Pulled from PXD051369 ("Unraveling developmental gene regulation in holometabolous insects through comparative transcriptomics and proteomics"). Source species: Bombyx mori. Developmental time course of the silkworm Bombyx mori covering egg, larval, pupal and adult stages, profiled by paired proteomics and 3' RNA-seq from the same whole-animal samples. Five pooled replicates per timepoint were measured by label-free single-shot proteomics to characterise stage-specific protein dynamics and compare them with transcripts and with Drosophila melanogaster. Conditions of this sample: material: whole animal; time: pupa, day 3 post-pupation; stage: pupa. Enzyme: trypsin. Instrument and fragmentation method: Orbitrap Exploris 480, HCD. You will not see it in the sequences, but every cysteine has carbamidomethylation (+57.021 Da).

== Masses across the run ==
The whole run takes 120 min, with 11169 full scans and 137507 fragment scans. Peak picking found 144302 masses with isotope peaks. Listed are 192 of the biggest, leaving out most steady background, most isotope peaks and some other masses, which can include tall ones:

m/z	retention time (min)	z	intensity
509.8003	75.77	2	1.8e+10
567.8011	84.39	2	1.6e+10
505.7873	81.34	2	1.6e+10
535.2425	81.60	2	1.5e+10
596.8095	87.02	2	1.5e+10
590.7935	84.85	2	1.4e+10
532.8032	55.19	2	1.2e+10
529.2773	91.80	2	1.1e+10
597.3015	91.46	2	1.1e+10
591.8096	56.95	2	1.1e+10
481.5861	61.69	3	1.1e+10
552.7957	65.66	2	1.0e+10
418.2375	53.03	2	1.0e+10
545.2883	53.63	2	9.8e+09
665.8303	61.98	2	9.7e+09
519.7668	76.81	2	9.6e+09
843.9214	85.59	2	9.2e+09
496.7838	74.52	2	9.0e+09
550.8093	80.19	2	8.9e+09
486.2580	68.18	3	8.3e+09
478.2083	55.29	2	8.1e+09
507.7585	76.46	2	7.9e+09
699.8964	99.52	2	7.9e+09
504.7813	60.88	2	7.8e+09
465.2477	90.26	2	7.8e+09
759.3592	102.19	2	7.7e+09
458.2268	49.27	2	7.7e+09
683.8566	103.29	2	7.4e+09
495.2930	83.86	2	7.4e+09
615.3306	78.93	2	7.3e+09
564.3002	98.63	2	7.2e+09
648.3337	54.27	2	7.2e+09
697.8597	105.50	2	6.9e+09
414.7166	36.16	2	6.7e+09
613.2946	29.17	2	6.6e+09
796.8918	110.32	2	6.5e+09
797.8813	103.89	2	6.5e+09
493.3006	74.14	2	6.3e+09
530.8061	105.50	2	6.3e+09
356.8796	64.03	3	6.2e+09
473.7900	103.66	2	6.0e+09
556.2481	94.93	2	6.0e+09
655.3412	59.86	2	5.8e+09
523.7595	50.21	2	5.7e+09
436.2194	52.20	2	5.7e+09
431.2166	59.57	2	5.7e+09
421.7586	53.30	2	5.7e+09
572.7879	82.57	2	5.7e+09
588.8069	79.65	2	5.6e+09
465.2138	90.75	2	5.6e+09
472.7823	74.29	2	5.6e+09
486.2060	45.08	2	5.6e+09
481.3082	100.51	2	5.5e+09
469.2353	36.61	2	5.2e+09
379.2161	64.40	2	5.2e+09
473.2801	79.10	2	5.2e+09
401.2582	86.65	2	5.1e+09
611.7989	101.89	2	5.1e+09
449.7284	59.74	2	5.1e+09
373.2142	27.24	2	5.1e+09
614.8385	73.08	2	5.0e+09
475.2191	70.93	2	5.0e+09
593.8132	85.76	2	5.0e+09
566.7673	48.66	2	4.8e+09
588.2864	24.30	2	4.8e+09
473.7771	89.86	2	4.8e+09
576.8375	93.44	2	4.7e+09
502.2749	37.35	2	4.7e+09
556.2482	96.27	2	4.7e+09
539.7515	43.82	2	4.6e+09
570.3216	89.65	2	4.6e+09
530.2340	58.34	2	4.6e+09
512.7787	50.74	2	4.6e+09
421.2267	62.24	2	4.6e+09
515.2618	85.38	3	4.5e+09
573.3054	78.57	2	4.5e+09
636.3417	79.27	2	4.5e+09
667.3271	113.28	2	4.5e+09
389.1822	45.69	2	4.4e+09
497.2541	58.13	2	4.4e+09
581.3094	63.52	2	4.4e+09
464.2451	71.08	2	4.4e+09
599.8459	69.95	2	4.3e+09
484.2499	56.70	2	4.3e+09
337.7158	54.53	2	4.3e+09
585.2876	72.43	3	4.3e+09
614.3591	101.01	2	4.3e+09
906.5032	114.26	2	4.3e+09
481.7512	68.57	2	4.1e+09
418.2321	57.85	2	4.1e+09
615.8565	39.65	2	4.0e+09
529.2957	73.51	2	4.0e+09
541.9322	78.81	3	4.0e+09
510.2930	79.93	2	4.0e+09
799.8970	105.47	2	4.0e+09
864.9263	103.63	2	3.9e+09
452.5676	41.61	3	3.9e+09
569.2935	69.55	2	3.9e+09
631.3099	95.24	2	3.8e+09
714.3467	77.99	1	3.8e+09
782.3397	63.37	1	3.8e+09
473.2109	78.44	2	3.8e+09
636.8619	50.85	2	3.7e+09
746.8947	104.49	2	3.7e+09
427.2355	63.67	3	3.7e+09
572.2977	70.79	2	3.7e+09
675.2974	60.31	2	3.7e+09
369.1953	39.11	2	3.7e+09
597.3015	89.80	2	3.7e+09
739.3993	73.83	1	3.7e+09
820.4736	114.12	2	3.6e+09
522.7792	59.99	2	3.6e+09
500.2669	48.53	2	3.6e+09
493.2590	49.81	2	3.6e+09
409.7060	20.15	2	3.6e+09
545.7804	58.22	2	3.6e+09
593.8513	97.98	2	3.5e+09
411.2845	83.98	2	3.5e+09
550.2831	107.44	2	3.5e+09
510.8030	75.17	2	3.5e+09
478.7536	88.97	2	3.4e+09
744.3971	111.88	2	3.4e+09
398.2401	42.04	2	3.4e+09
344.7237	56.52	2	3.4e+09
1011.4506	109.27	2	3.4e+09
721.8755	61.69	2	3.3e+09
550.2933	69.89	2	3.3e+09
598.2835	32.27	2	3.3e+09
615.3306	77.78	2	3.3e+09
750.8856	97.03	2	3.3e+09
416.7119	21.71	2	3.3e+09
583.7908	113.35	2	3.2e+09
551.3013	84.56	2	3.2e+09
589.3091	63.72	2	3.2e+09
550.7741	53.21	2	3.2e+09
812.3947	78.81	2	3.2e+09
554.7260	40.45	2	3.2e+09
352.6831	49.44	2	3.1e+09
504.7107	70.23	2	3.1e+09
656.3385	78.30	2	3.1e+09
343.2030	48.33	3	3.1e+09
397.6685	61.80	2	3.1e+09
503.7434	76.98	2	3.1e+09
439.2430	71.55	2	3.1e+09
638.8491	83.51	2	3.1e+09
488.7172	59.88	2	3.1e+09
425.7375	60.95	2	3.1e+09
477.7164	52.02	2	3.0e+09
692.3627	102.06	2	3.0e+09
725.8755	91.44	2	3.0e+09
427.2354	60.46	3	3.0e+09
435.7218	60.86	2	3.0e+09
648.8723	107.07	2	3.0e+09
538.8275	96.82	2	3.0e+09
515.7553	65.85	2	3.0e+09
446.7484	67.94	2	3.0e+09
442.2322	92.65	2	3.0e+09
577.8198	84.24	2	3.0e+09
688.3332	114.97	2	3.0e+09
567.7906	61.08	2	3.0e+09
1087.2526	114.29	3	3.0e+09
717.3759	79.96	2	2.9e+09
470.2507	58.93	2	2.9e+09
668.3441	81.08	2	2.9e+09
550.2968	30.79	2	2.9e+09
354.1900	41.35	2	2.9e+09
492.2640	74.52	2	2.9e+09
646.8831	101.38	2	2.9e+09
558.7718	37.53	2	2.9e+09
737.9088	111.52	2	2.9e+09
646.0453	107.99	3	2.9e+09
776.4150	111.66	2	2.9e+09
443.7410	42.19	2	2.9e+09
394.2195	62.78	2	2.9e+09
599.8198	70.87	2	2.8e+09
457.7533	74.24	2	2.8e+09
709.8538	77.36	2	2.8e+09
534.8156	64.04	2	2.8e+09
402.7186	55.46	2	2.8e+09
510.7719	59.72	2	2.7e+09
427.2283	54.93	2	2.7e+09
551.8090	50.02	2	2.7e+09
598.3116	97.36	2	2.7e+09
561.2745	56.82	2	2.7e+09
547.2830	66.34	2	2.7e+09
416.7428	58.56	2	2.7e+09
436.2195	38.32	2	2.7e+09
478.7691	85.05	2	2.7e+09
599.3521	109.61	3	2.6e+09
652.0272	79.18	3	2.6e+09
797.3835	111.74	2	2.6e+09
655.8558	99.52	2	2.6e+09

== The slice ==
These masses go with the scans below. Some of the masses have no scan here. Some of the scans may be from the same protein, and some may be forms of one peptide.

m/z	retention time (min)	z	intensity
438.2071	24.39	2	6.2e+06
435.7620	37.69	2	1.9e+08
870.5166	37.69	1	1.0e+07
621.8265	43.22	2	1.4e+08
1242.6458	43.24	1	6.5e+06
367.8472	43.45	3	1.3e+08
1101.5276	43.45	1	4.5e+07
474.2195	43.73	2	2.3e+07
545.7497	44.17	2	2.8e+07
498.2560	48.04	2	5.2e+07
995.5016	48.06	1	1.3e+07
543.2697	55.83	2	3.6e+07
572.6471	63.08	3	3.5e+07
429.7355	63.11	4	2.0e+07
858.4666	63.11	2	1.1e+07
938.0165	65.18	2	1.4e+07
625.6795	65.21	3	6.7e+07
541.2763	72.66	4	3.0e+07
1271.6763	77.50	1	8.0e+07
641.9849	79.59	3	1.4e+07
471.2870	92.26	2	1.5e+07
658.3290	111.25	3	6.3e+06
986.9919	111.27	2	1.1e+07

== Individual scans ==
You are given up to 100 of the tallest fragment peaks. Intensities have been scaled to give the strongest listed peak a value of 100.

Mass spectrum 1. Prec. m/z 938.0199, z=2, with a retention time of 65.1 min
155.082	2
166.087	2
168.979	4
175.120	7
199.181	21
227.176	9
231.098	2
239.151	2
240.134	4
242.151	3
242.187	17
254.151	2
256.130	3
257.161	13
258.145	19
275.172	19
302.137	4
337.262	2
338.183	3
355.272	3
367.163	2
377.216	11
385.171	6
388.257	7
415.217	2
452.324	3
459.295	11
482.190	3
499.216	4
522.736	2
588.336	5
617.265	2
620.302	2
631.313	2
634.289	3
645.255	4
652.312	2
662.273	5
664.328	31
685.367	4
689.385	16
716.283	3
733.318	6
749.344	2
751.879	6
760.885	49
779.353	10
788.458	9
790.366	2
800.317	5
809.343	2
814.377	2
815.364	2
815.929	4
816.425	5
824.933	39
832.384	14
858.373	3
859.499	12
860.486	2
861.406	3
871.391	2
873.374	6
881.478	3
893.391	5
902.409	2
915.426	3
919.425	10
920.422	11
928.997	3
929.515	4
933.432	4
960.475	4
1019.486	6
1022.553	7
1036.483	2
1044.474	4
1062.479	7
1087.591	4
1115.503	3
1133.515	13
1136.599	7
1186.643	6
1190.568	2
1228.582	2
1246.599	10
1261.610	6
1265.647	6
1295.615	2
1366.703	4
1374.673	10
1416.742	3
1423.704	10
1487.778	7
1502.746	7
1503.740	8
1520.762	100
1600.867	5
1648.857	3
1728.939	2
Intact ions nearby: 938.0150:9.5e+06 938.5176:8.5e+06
Interpretation: LLKPGTENYAVTEAIQK, very high
Assigned peaks: 155.082 (PG internal), 199.181 (a2), 227.176 (b2), 231.098 (TE internal), 242.151 (IQ internal), 242.187 (LK internal), 256.130 (PGT internal), 257.161 (y2-H2O), 258.145 (y2-NH3), 275.172 (y2), 302.137 (TEA internal), 337.262 (b3-H2O), 355.272 (b3), 385.171 (PGTE internal), 388.257 (y3), 415.217 (TEAI internal), 452.324 (b4), 459.295 (y4), 499.216 (PGTEN internal), 588.336 (y5), 689.385 (y6), 751.879 (y14-H2O²⁺), 760.885 (y14²⁺), 788.458 (y7), 815.929 (y15-H2O²⁺), 816.425 (y15-NH3²⁺), 824.933 (y15²⁺), 859.499 (y8), 881.478 (y16²⁺), 1022.553 (y9), 1087.591 (b10), 1136.599 (y10), 1186.643 (b11), 1265.647 (y11), 1416.742 (b13), 1423.704 (y13), 1487.778 (b14), 1502.746 (y14-H2O), 1503.740 (y14-NH3), 1520.762 (y14), 1600.867 (b15), 1648.857 (y15)

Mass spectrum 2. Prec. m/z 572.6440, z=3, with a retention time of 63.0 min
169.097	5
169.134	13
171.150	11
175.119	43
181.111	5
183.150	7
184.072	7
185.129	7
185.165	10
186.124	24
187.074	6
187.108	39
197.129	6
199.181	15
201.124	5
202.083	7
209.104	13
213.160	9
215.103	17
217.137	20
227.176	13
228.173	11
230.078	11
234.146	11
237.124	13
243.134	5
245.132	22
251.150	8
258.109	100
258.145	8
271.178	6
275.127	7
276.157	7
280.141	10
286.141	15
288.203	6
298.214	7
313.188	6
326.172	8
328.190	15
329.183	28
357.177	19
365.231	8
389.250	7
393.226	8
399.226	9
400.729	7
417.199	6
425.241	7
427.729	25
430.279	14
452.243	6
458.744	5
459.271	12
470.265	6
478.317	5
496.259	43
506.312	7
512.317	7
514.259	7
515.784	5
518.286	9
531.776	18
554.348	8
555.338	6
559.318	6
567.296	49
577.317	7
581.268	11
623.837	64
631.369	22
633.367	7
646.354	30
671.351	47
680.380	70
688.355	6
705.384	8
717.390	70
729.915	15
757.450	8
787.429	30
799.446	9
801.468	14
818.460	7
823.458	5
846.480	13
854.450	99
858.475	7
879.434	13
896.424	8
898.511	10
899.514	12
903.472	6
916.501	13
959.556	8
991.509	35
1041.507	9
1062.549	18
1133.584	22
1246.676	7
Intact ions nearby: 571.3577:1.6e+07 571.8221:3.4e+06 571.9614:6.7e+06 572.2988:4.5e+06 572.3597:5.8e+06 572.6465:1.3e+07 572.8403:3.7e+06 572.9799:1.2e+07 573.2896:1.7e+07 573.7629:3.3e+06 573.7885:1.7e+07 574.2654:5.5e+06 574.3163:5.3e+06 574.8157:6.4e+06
Interpretation: AADVLLAAHHASEAALR, very high
Assigned peaks: 175.119 (y1), 181.111 (AH-CO internal), 185.129 (LA internal), 185.165 (VL-CO internal), 187.074 (AD internal), 187.108 (DV-CO internal), 199.181 (LL-CO internal), 209.104 (AH internal), 213.160 (VL internal), 215.103 (DV internal), 227.176 (LL internal), 258.109 (b3), 271.178 (y2-NH3), 275.127 (HH internal), 280.141 (AAH internal), 286.141 (ADV internal), 288.203 (y2), 298.214 (LLA internal), 328.190 (DVL internal), 329.183 (a4), 357.177 (b4), 393.226 (LAAH internal), 399.226 (ADVL internal), 417.199 (AAHH internal), 427.729 (y8²⁺), 430.279 (y4), 470.265 (b5), 496.259 (y9²⁺), 531.776 (y10²⁺), 559.318 (y5), 567.296 (y11²⁺), 623.837 (y12²⁺), 646.354 (y6), 680.380 (y13²⁺), 717.390 (y7), 729.915 (y14²⁺), 787.429 (y15²⁺), 854.450 (y8), 991.509 (y9), 1062.549 (y10), 1133.584 (y11), 1246.676 (y12)

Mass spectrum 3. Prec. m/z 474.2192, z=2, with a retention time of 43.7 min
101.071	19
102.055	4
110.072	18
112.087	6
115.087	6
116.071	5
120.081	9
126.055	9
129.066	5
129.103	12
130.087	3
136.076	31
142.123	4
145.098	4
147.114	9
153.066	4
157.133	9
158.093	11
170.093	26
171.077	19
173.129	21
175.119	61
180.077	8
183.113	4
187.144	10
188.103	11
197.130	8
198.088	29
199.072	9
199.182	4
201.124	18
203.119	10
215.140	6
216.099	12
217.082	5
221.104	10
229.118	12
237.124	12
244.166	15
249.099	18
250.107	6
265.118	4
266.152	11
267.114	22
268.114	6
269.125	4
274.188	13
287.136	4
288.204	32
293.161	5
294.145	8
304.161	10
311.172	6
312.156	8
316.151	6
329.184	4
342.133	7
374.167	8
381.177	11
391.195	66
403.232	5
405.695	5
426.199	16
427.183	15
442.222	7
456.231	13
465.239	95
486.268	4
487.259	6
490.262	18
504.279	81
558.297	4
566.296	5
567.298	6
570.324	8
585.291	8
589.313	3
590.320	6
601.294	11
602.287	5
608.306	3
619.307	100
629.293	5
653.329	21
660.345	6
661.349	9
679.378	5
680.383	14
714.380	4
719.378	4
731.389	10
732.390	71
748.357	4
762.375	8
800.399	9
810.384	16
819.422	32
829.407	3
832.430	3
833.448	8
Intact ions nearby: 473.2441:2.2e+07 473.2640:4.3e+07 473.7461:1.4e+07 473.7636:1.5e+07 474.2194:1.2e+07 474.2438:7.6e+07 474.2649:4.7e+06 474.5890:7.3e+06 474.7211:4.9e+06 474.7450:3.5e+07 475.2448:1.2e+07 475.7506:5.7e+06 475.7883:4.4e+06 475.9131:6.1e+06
Interpretation: M[Oxidation]FYSEVR, very high
Assigned peaks: 102.055 (imm. E), 112.087 (imm. R-NH3), 120.081 (imm. F), 136.076 (imm. Y), 158.093 (y1-NH3), 175.119 (y1), 237.124 (y4-NH3²⁺), 267.114 (a2), 274.188 (y2), 403.232 (y3), 442.222 (p-CH4SO²⁺), 490.262 (y4), 653.329 (y5), 800.399 (y6)

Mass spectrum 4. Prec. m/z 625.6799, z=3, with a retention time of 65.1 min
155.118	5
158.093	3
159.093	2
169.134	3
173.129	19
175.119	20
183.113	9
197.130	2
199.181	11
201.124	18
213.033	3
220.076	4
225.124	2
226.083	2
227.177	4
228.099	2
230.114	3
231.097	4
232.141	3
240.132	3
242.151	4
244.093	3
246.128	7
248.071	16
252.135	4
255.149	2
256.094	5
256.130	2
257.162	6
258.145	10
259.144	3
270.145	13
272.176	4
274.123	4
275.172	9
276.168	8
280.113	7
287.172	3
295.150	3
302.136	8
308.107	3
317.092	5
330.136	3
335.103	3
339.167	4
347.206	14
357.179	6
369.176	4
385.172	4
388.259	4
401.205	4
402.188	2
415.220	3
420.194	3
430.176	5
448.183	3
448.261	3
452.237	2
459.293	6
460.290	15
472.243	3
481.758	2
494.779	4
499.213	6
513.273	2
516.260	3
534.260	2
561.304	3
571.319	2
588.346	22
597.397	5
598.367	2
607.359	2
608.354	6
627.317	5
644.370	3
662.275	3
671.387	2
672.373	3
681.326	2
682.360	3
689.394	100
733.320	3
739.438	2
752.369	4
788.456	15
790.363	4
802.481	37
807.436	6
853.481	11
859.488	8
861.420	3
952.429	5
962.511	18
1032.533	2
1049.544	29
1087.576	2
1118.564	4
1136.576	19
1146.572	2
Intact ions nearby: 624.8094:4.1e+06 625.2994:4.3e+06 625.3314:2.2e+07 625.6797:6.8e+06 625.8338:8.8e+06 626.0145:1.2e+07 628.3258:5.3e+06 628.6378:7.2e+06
The same neutral mass as scan 1, in a different charge state and at about the same time. Shared peaks include that scan's y2, y3, y4, y5, y6, y7, y8 and y10.
Interpretation: LLKPGTENYAVTEAIQK, very high
Assigned peaks: 169.134 (b3-H2O²⁺), 199.181 (a2), 227.177 (b2), 256.130 (PGT internal), 257.162 (y2-H2O), 258.145 (y2-NH3), 275.172 (y2), 302.136 (TEA internal), 385.172 (PGTE internal), 388.259 (y3), 401.205 (AVTE internal), 415.220 (TEAI internal), 459.293 (y4), 499.213 (PGTEN internal), 571.319 (y5-NH3), 588.346 (y5), 689.394 (y6), 739.438 (b7), 752.369 (y14-NH3²⁺), 788.456 (y7), 853.481 (b8), 859.488 (y8), 1087.576 (b10), 1118.564 (y10-H2O), 1136.576 (y10)
Probably mixed in: LSSCITQLATR, charge 2, m/z 625.34; its peaks: 175.119 (y1), 201.124 (b2), 276.168 (y2), 347.206 (y3), 460.290 (y4), 802.481 (y7), 962.511 (y8), 1049.544 (y9)

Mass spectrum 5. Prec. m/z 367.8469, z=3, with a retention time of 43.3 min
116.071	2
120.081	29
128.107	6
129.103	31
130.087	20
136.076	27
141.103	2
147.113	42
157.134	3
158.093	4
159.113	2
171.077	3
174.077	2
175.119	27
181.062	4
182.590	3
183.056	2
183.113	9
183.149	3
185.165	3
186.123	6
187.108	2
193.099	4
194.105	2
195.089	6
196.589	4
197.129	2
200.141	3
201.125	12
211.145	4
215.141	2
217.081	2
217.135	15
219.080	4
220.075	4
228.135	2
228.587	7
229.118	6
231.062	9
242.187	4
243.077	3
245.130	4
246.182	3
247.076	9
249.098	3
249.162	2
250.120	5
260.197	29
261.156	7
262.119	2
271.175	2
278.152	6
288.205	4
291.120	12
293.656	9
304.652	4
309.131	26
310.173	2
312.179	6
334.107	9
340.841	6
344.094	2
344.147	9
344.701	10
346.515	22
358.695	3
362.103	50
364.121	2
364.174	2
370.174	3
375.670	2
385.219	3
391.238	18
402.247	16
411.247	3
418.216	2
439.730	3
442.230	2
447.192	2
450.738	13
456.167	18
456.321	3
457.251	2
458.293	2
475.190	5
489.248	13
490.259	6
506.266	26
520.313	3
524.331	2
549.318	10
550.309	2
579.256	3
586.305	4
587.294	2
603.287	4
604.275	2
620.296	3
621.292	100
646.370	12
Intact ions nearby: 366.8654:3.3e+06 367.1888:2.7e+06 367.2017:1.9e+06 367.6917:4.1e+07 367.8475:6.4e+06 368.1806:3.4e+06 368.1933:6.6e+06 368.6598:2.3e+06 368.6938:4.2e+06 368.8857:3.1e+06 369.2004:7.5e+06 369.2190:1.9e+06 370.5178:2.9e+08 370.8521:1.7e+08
Interpretation: HGNM[Oxidation]PFNLR, very high
Assigned peaks: 120.081 (imm. F), 158.093 (y1-NH3), 175.119 (y1), 195.089 (b2), 220.075 (b4-NH3²⁺), 228.587 (b4²⁺), 271.175 (y2-NH3), 288.205 (y2), 291.120 (b3-H2O), 309.131 (b3), 346.515 (p-CH4SO³⁺), 385.219 (y3-NH3), 402.247 (y3), 456.167 (b4), 549.318 (y4), 646.370 (y5)

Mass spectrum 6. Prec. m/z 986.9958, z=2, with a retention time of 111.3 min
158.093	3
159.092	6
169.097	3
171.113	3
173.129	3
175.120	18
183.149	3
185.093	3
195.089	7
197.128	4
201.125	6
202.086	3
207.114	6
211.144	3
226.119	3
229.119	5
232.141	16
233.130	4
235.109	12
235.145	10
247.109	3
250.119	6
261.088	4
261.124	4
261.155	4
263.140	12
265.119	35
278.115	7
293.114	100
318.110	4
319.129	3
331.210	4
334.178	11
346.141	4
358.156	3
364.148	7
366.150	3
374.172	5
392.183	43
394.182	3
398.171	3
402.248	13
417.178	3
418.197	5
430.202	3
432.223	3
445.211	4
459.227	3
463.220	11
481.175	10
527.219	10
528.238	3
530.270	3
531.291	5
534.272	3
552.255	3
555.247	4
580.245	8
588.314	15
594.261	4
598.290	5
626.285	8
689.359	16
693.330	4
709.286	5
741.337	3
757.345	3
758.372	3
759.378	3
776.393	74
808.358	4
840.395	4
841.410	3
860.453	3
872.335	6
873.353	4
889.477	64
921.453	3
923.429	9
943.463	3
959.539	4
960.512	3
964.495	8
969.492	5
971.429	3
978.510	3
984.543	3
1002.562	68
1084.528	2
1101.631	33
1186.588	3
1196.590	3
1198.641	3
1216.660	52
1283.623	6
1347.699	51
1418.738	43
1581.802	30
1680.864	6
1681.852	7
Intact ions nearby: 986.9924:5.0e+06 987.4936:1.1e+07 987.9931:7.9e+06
Interpretation: YEVYAMDVLISTGEAVGR, high
Assigned peaks: 158.093 (y1-NH3), 171.113 (AV internal), 173.129 (IS-CO internal), 175.120 (y1), 201.125 (IS internal), 207.114 (YA-CO internal), 229.119 (EV internal), 232.141 (y2), 235.109 (YA internal), 235.145 (VY-CO internal), 263.140 (VY internal), 265.119 (a2), 293.114 (b2), 318.110 (AMD internal), 331.210 (y3), 334.178 (VYA internal), 366.150 (YAM internal), 374.172 (b3-H2O), 392.183 (b3), 402.248 (y4), 459.227 (MDVL internal), 463.220 (EVYA internal), 481.175 (YAMD internal), 531.291 (y5), 555.247 (b4), 588.314 (y6), 598.290 (a5), 626.285 (b5), 689.359 (y7), 776.393 (y8), 889.477 (y9), 971.429 (b8), 984.543 (y10-H2O), 1002.562 (y10), 1101.631 (y11), 1198.641 (y12-H2O), 1216.660 (y12), 1347.699 (y13), 1418.738 (y14), 1581.802 (y15), 1680.864 (y16)

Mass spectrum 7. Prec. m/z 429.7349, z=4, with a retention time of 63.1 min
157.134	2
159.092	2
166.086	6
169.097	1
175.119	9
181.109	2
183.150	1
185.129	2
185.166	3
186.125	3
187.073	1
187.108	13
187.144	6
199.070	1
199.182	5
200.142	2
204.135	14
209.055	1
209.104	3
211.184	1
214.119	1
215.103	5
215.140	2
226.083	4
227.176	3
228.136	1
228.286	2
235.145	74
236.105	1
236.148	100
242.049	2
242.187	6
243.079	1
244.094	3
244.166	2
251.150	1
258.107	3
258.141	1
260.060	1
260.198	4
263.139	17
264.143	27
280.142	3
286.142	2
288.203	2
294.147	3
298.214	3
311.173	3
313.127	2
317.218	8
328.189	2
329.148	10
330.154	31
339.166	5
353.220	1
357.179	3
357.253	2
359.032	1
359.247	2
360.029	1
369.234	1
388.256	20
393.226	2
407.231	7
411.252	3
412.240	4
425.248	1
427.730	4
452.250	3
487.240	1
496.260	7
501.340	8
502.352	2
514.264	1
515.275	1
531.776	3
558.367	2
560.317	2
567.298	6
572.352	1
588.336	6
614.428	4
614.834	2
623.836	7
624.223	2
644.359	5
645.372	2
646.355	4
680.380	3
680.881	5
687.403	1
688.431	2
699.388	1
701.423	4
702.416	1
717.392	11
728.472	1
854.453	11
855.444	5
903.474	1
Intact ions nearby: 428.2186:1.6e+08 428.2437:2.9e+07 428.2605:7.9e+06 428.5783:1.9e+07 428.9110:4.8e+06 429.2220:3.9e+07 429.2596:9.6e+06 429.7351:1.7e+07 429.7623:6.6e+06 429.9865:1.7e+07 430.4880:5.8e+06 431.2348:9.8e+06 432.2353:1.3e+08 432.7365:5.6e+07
The same neutral mass as scan 2, in a different charge state and at about the same time. Recurring here: scan 2's y7, y8, y8²⁺, y9²⁺, y10²⁺, y11²⁺, y12²⁺ and y13²⁺.
Interpretation: AADVLLAAHHASEAALR, very high
Assigned peaks: 175.119 (y1), 258.107 (b3), 288.203 (y2), 339.166 (b4-H2O), 357.179 (b4), 359.247 (y3), 427.730 (y8²⁺), 452.250 (b5-H2O), 496.260 (y9²⁺), 531.776 (y10²⁺), 567.298 (y11²⁺), 614.834 (y12-H2O²⁺), 623.836 (y12²⁺), 646.355 (y6), 680.380 (y13²⁺), 680.881 (y13²⁺ iso1), 699.388 (y7-H2O), 717.392 (y7), 854.453 (y8)

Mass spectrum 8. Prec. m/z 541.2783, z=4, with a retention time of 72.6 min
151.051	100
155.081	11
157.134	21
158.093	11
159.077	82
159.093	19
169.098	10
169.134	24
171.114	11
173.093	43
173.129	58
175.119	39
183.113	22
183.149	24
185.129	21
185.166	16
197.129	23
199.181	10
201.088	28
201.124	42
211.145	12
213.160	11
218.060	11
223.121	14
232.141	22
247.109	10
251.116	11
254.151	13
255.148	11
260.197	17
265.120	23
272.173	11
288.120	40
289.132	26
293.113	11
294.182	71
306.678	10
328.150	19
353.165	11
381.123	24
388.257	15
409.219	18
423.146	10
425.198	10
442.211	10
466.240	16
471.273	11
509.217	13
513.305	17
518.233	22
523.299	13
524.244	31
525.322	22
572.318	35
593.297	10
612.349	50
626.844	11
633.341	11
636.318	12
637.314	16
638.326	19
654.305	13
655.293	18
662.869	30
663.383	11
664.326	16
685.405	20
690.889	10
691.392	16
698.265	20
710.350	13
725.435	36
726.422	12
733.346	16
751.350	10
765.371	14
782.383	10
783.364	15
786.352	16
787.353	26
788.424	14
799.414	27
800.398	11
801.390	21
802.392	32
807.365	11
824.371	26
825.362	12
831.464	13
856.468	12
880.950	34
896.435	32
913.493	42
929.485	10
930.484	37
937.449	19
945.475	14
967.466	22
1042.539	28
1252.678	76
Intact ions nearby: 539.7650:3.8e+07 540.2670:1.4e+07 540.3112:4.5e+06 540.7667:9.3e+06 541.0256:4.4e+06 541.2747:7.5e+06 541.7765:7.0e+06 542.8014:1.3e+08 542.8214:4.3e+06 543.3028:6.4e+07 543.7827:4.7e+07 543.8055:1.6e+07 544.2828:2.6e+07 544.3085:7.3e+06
Interpretation: ISAEYGCKPIEGMLSHQLK selected as M+1, very high
Assigned peaks: 173.129 (a2), 183.113 (b2-H2O), 201.124 (b2), 254.151 (b3-H2O), 260.197 (y2), 288.120 (SAE internal), 306.678 (y5²⁺), 381.123 (YGC internal), 388.257 (y3), 466.240 (LSHQ internal), 509.217 (YGCK internal), 525.322 (y4), 612.349 (y5), 626.844 (y11²⁺), 690.889 (y12²⁺), 691.392 (y12²⁺ iso1), 725.435 (y6), 799.414 (y14²⁺), 856.468 (y7), 880.950 (y15²⁺), 913.493 (y8), 945.475 (y16²⁺), 1042.539 (y9), 1252.678 (y11)

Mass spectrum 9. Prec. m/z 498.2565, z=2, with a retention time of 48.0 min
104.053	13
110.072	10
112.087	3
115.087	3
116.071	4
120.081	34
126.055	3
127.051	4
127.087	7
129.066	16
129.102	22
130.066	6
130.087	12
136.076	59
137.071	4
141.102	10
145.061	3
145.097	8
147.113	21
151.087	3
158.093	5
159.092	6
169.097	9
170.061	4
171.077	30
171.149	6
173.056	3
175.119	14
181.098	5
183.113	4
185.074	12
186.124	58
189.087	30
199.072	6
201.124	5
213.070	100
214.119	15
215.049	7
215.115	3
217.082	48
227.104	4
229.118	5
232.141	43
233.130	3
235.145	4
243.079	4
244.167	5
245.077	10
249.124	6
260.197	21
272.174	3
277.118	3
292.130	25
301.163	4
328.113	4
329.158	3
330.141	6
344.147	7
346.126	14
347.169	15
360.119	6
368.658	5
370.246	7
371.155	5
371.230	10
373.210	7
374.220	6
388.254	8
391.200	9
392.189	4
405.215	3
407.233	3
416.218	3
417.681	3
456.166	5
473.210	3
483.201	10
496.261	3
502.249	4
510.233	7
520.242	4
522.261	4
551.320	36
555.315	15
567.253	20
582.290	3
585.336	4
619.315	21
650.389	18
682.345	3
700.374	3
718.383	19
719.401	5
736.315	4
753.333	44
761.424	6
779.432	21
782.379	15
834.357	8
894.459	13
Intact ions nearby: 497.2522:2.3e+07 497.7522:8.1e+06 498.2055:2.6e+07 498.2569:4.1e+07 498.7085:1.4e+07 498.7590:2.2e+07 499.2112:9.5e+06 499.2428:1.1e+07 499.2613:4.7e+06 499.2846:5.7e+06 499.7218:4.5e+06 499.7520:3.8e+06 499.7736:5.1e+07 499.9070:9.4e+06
Interpretation: TDEVYQLK, very high
Assigned peaks: 129.102 (y1-H2O), 130.087 (y1-NH3), 136.076 (imm. Y), 147.113 (y1), 189.087 (a2), 199.072 (b2-H2O), 217.082 (b2), 260.197 (y2), 328.113 (b3-H2O), 344.147 (DEV internal), 346.126 (b3), 370.246 (y3-H2O), 371.230 (y3-NH3), 388.254 (y3), 391.200 (VYQ internal), 405.215 (YQL internal), 520.242 (EVYQ internal), 551.320 (y4), 650.389 (y5), 736.315 (b6), 761.424 (y6-H2O), 779.432 (y6), 894.459 (y7)
Probably mixed in: NVYPDM[Oxidation]LK, charge 2, m/z 498.25; its peaks: 214.119 (b2), 407.233 (y3), 522.261 (y4), 619.315 (y5), 782.379 (y6)

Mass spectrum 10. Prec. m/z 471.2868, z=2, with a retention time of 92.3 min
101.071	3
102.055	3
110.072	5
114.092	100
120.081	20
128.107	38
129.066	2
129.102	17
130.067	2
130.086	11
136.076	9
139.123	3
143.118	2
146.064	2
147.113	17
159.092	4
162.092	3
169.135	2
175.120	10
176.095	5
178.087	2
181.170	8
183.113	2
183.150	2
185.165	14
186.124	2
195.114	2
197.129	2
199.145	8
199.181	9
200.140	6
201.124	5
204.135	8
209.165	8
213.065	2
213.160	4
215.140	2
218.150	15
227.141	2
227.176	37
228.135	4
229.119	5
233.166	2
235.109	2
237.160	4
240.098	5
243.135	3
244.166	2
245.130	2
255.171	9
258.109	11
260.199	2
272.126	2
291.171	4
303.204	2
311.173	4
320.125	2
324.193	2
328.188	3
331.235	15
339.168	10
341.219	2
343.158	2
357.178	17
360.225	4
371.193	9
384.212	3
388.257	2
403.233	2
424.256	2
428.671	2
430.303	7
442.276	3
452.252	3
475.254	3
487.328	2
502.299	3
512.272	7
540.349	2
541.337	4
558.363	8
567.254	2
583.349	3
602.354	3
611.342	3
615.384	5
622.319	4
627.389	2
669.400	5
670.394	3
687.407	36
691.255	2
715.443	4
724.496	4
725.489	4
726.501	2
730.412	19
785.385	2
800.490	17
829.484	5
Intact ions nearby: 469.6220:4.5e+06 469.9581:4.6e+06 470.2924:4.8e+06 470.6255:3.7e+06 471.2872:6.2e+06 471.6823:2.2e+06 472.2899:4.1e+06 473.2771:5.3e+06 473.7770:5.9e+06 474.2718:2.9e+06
Interpretation: [Acetyl]-VLEQVIAK, high
Assigned peaks: 101.071 (imm. Q), 102.055 (imm. E), 114.092 (a1), 129.102 (y1-H2O), 130.086 (y1-NH3), 147.113 (y1), 185.165 (VI-CO internal), 200.140 (y2-H2O), 201.124 (y2-NH3), 213.160 (VI internal), 215.140 (LE-CO internal), 218.150 (y2), 227.176 (a2), 228.135 (QV internal), 237.160 (b2-H2O), 240.098 (EQ-H2O internal), 243.135 (LE internal), 255.171 (b2), 258.109 (EQ internal), 331.235 (y3), 339.168 (EQV-H2O internal), 341.219 (QVI internal), 357.178 (EQV internal), 371.193 (LEQ internal), 384.212 (b3), 430.303 (y4), 512.272 (b4), 541.337 (y5-NH3), 558.363 (y5), 583.349 (a5), 611.342 (b5), 669.400 (y6-H2O), 687.407 (y6), 800.490 (y7)

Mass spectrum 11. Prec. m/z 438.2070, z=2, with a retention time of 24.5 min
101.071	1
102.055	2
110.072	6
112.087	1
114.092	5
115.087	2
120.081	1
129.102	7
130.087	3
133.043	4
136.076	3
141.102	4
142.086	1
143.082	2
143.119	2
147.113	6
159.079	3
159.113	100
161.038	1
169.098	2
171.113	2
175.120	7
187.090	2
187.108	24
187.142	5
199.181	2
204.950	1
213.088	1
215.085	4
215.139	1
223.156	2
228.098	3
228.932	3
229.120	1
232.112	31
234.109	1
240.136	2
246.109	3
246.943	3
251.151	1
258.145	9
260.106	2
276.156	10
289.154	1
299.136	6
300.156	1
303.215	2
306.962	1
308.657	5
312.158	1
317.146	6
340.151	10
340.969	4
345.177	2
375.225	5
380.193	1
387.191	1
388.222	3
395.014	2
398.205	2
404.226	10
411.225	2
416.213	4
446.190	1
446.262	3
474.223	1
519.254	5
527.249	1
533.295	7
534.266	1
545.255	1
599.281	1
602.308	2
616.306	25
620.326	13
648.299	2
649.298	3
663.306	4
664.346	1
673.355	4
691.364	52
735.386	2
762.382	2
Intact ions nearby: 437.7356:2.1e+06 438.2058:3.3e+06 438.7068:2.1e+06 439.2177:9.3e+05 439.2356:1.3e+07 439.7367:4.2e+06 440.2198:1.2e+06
Interpretation: CVPDASAR, low
Assigned peaks: 112.087 (imm. R-NH3), 133.043 (a1), 175.120 (y1), 232.112 (a2), 260.106 (b2), 308.657 (y6²⁺), 404.226 (y4), 519.254 (y5), 599.281 (y6-NH3), 616.306 (y6)

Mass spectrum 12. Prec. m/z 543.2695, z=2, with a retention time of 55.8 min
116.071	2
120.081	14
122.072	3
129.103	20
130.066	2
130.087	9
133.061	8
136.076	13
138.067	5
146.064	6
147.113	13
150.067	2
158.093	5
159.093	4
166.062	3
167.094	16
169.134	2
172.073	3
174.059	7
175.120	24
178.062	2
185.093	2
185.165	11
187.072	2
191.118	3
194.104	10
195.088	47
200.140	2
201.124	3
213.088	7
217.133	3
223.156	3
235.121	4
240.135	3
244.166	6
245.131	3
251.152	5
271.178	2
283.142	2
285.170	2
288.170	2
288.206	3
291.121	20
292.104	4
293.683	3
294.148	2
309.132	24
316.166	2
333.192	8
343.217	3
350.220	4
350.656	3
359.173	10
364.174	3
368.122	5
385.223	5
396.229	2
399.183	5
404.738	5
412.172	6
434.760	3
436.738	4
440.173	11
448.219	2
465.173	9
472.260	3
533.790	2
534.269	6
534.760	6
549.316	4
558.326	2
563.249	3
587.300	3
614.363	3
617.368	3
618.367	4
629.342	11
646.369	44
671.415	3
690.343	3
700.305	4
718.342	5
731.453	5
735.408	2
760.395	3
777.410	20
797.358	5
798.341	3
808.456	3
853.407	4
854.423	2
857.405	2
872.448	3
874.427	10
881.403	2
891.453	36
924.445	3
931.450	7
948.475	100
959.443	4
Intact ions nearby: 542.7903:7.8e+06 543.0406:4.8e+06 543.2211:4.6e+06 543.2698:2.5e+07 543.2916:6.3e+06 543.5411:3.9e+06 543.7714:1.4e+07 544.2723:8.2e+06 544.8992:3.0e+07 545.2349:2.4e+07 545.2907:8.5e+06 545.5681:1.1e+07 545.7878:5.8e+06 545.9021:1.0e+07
Against scan 5, the neutral mass is about 15.99 Da lighter. Shared peaks include scan 5's b2, b3, y1, y2, y4 and y5. Moved by the same mass: that scan's b4 to 440.173.
Interpretation: HGNMPFNLR, very high
Assigned peaks: 120.081 (imm. F), 158.093 (y1-NH3), 167.094 (a2), 172.073 (GN internal), 175.120 (y1), 195.088 (b2), 217.133 (PF-CO internal), 245.131 (PF internal), 271.178 (y2-NH3), 288.206 (y2), 291.121 (b3-H2O), 292.104 (b3-NH3), 309.132 (b3), 359.173 (PFN internal), 385.223 (y3-NH3), 440.173 (b4), 472.260 (PFNL internal), 534.269 (p-H2O²⁺), 534.760 (p-NH3²⁺), 549.316 (y4), 629.342 (y5-NH3), 646.369 (y5), 777.410 (y6), 798.341 (b7), 874.427 (y7-NH3), 891.453 (y7), 931.450 (y8-NH3), 948.475 (y8)

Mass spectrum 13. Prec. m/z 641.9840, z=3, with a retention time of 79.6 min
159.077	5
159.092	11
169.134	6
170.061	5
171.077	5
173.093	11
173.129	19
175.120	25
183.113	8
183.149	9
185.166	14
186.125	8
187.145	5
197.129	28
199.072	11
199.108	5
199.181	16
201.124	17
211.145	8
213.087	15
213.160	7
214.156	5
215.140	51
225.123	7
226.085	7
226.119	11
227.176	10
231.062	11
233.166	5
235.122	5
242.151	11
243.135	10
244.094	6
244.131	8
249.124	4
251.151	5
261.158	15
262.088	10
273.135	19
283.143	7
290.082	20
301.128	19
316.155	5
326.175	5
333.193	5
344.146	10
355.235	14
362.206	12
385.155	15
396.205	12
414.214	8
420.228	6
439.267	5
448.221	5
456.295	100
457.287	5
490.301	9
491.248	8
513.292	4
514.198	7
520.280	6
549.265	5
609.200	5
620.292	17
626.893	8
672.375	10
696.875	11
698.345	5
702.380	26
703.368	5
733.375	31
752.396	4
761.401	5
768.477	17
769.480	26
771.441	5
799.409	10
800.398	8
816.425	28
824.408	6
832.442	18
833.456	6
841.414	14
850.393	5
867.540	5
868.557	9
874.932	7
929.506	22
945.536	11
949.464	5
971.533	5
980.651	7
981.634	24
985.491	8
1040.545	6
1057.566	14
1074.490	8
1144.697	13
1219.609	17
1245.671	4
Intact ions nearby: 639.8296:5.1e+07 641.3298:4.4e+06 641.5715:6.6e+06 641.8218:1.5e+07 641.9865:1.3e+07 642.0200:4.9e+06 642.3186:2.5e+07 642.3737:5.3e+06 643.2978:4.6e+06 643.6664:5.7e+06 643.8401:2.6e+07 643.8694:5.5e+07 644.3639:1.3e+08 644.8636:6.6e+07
Interpretation: EICEFGDKLVLEETNK, very high
Assigned peaks: 173.093 (y3-NH3²⁺), 215.140 (a2), 225.123 (b2-H2O), 243.135 (b2), 244.131 (y2-NH3), 261.158 (y2), 362.206 (y3), 385.155 (b3-H2O), 448.221 (FGDK internal), 491.248 (y4), 514.198 (b4-H2O), 620.292 (y5), 696.875 (y12²⁺), 733.375 (y6), 752.396 (y13-H2O²⁺), 761.401 (y13²⁺), 832.442 (y7), 841.414 (y14²⁺), 945.536 (y8), 1074.490 (b9-H2O), 1245.671 (y11)
Probably mixed in: LLQINPDITTR, charge 2, m/z 642.37; its peaks: 175.120 (y1), 227.176 (b2), 355.235 (b3), 490.301 (y4), 702.380 (y6), 816.425 (y7), 929.506 (y8), 1057.566 (y9)

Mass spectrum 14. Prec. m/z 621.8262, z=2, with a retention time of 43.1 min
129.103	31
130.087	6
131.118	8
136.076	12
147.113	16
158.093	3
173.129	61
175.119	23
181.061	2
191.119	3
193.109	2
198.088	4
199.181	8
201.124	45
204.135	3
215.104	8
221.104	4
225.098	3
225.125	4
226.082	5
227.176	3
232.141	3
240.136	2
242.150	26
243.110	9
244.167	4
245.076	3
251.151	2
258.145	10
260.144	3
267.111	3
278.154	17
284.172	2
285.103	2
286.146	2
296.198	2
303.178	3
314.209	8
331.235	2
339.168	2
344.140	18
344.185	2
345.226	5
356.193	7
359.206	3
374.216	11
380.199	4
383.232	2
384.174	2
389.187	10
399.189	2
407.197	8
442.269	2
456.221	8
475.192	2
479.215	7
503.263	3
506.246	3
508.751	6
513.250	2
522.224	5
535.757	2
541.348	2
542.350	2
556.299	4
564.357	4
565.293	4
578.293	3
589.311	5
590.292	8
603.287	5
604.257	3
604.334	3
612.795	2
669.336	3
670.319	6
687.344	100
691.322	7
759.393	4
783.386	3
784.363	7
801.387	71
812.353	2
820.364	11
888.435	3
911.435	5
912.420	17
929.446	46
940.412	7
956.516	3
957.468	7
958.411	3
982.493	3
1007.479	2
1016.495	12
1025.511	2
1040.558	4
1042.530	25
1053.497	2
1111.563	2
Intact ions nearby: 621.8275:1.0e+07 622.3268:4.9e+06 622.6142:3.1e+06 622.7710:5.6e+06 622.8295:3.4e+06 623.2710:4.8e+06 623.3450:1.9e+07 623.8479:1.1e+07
Interpretation: SIIQNPSEAQR, very high
Assigned peaks: 158.093 (y1-NH3), 173.129 (a2), 175.119 (y1), 199.181 (II-CO internal), 201.124 (b2), 227.176 (II internal), 242.150 (IQ internal), 243.110 (QN internal), 296.198 (b3-H2O), 303.178 (y2), 314.209 (b3), 356.193 (IQN internal), 374.216 (y3), 442.269 (b4), 456.221 (y8-H2O²⁺), 503.263 (y4), 513.250 (y9-NH3²⁺), 590.292 (y5), 669.336 (y6-H2O), 670.319 (y6-NH3), 687.344 (y6), 784.363 (y7-NH3), 801.387 (y7), 911.435 (y8-H2O), 912.420 (y8-NH3), 929.446 (y8), 1025.511 (y9-NH3), 1042.530 (y9)

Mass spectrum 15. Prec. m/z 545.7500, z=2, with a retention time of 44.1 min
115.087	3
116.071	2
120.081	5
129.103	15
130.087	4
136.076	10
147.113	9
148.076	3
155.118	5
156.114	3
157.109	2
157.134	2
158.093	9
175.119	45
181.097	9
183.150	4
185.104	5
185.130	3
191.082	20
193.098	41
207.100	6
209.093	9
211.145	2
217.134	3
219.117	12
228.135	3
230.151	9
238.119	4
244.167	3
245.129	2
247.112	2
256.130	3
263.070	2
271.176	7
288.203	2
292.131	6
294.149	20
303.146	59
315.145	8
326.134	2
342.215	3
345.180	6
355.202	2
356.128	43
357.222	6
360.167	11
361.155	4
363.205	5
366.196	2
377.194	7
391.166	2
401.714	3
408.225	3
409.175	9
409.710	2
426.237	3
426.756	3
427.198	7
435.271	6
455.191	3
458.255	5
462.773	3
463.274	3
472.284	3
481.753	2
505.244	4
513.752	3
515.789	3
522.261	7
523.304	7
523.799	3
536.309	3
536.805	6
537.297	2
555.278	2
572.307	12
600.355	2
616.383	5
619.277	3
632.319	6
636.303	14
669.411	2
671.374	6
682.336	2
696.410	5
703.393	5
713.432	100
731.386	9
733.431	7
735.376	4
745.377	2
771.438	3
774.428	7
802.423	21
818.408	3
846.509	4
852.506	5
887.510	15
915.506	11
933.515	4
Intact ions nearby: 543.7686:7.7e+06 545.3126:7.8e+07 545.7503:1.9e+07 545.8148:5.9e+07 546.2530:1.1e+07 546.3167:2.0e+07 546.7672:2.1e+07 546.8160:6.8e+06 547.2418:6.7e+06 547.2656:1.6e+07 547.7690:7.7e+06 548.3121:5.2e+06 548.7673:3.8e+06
Interpretation: no reliable match

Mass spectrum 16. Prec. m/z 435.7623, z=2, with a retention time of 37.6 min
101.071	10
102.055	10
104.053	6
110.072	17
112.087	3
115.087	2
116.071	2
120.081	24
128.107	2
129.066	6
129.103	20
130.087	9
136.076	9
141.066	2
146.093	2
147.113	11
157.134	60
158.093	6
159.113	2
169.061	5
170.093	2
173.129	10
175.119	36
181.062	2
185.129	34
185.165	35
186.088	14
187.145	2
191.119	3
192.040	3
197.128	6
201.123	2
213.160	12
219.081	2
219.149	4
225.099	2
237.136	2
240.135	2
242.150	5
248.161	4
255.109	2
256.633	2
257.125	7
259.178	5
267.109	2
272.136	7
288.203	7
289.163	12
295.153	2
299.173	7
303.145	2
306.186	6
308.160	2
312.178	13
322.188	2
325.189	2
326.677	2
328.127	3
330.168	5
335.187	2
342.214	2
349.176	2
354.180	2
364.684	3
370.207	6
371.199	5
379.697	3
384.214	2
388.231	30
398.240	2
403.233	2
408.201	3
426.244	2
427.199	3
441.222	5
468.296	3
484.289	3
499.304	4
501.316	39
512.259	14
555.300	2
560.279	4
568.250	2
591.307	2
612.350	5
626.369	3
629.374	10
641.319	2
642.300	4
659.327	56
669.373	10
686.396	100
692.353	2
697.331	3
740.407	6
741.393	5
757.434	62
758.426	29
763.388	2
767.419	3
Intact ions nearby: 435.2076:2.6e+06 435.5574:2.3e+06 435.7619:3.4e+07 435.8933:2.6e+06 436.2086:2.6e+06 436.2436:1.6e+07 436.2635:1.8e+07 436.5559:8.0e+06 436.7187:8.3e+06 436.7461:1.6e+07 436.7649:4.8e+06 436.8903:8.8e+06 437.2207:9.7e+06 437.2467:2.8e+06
Interpretation: LAGQIVNR, very high
Assigned peaks: 101.071 (imm. Q), 112.087 (imm. R-NH3), 129.066 (AG internal), 157.134 (a2), 158.093 (y1-NH3), 175.119 (y1), 185.129 (b2), 185.165 (IV-CO internal), 186.088 (GQ internal), 213.160 (IV internal), 242.150 (b3), 257.125 (AGQ internal), 272.136 (y2-NH3), 289.163 (y2), 299.173 (GQI internal), 335.187 (y6-NH3²⁺), 342.214 (a4), 370.207 (b4), 388.231 (y3), 398.240 (GQIV internal), 484.289 (y4-NH3), 501.316 (y4), 612.350 (y5-NH3), 629.374 (y5), 669.373 (y6-NH3), 686.396 (y6), 740.407 (y7-NH3), 757.434 (y7)

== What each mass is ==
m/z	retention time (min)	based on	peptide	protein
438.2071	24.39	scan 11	CVPDASAR (uncertain)	Peptidase M24 domain-containing protein (A0A8R2AWE7), if the peptide is right
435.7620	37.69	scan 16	LAGQIVNR	Peptidase M24 domain-containing protein (A0A8R2AWE7)
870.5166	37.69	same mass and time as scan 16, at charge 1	LAGQIVNR	Peptidase M24 domain-containing protein (A0A8R2AWE7)
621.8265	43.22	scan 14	SIIQNPSEAQR	Peptidase M24 domain-containing protein (A0A8R2AWE7)
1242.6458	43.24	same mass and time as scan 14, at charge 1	SIIQNPSEAQR	Peptidase M24 domain-containing protein (A0A8R2AWE7)
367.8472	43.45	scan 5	HGNM[Oxidation]PFNLR	Peptidase M24 domain-containing protein (A0A8R2AWE7)
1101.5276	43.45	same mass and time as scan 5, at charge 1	HGNM[Oxidation]PFNLR	Peptidase M24 domain-containing protein (A0A8R2AWE7)
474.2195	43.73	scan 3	M[Oxidation]FYSEVR	Peptidase M24 domain-containing protein (A0A8R2AWE7)
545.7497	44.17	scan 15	unassigned	-
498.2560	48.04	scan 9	TDEVYQLK	Peptidase M24 domain-containing protein (A0A8R2AWE7)
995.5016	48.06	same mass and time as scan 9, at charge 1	TDEVYQLK	Peptidase M24 domain-containing protein (A0A8R2AWE7)
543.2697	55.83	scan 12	HGNMPFNLR	Peptidase M24 domain-containing protein (A0A8R2AWE7)
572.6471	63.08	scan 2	AADVLLAAHHASEAALR	Peptidase M24 domain-containing protein (A0A8R2AWE7)
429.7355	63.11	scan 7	AADVLLAAHHASEAALR	Peptidase M24 domain-containing protein (A0A8R2AWE7)
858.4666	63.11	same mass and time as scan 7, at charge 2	AADVLLAAHHASEAALR	Peptidase M24 domain-containing protein (A0A8R2AWE7)
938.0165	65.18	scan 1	LLKPGTENYAVTEAIQK	Peptidase M24 domain-containing protein (A0A8R2AWE7)
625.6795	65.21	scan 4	LLKPGTENYAVTEAIQK	Peptidase M24 domain-containing protein (A0A8R2AWE7)
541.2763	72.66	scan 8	ISAEYGCKPIEGMLSHQLK selected as M+1	Peptidase M24 domain-containing protein (A0A8R2AWE7)
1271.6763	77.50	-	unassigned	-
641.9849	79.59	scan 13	EICEFGDKLVLEETNK	Peptidase M24 domain-containing protein (A0A8R2AWE7)
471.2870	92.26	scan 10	[Acetyl]-VLEQVIAK	Peptidase M24 domain-containing protein (A0A8R2AWE7)
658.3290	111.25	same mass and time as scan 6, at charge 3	YEVYAMDVLISTGEAVGR	Peptidase M24 domain-containing protein (A0A8R2AWE7)
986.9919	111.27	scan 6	YEVYAMDVLISTGEAVGR	Peptidase M24 domain-containing protein (A0A8R2AWE7)

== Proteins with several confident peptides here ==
- Scans 1, 2, 3, 4, 5, 6, 7, 8, 9, 10, 12, 13, 14 and 16: 11 peptides of Peptidase M24 domain-containing protein (101746307, A0A8R2AWE7). These scans cover residues 22-37, 46-61, 135-187, 196-206, 217-234, 246-253, 259-265 and 268-276 of its 379 residues. Scan 11 may belong here too.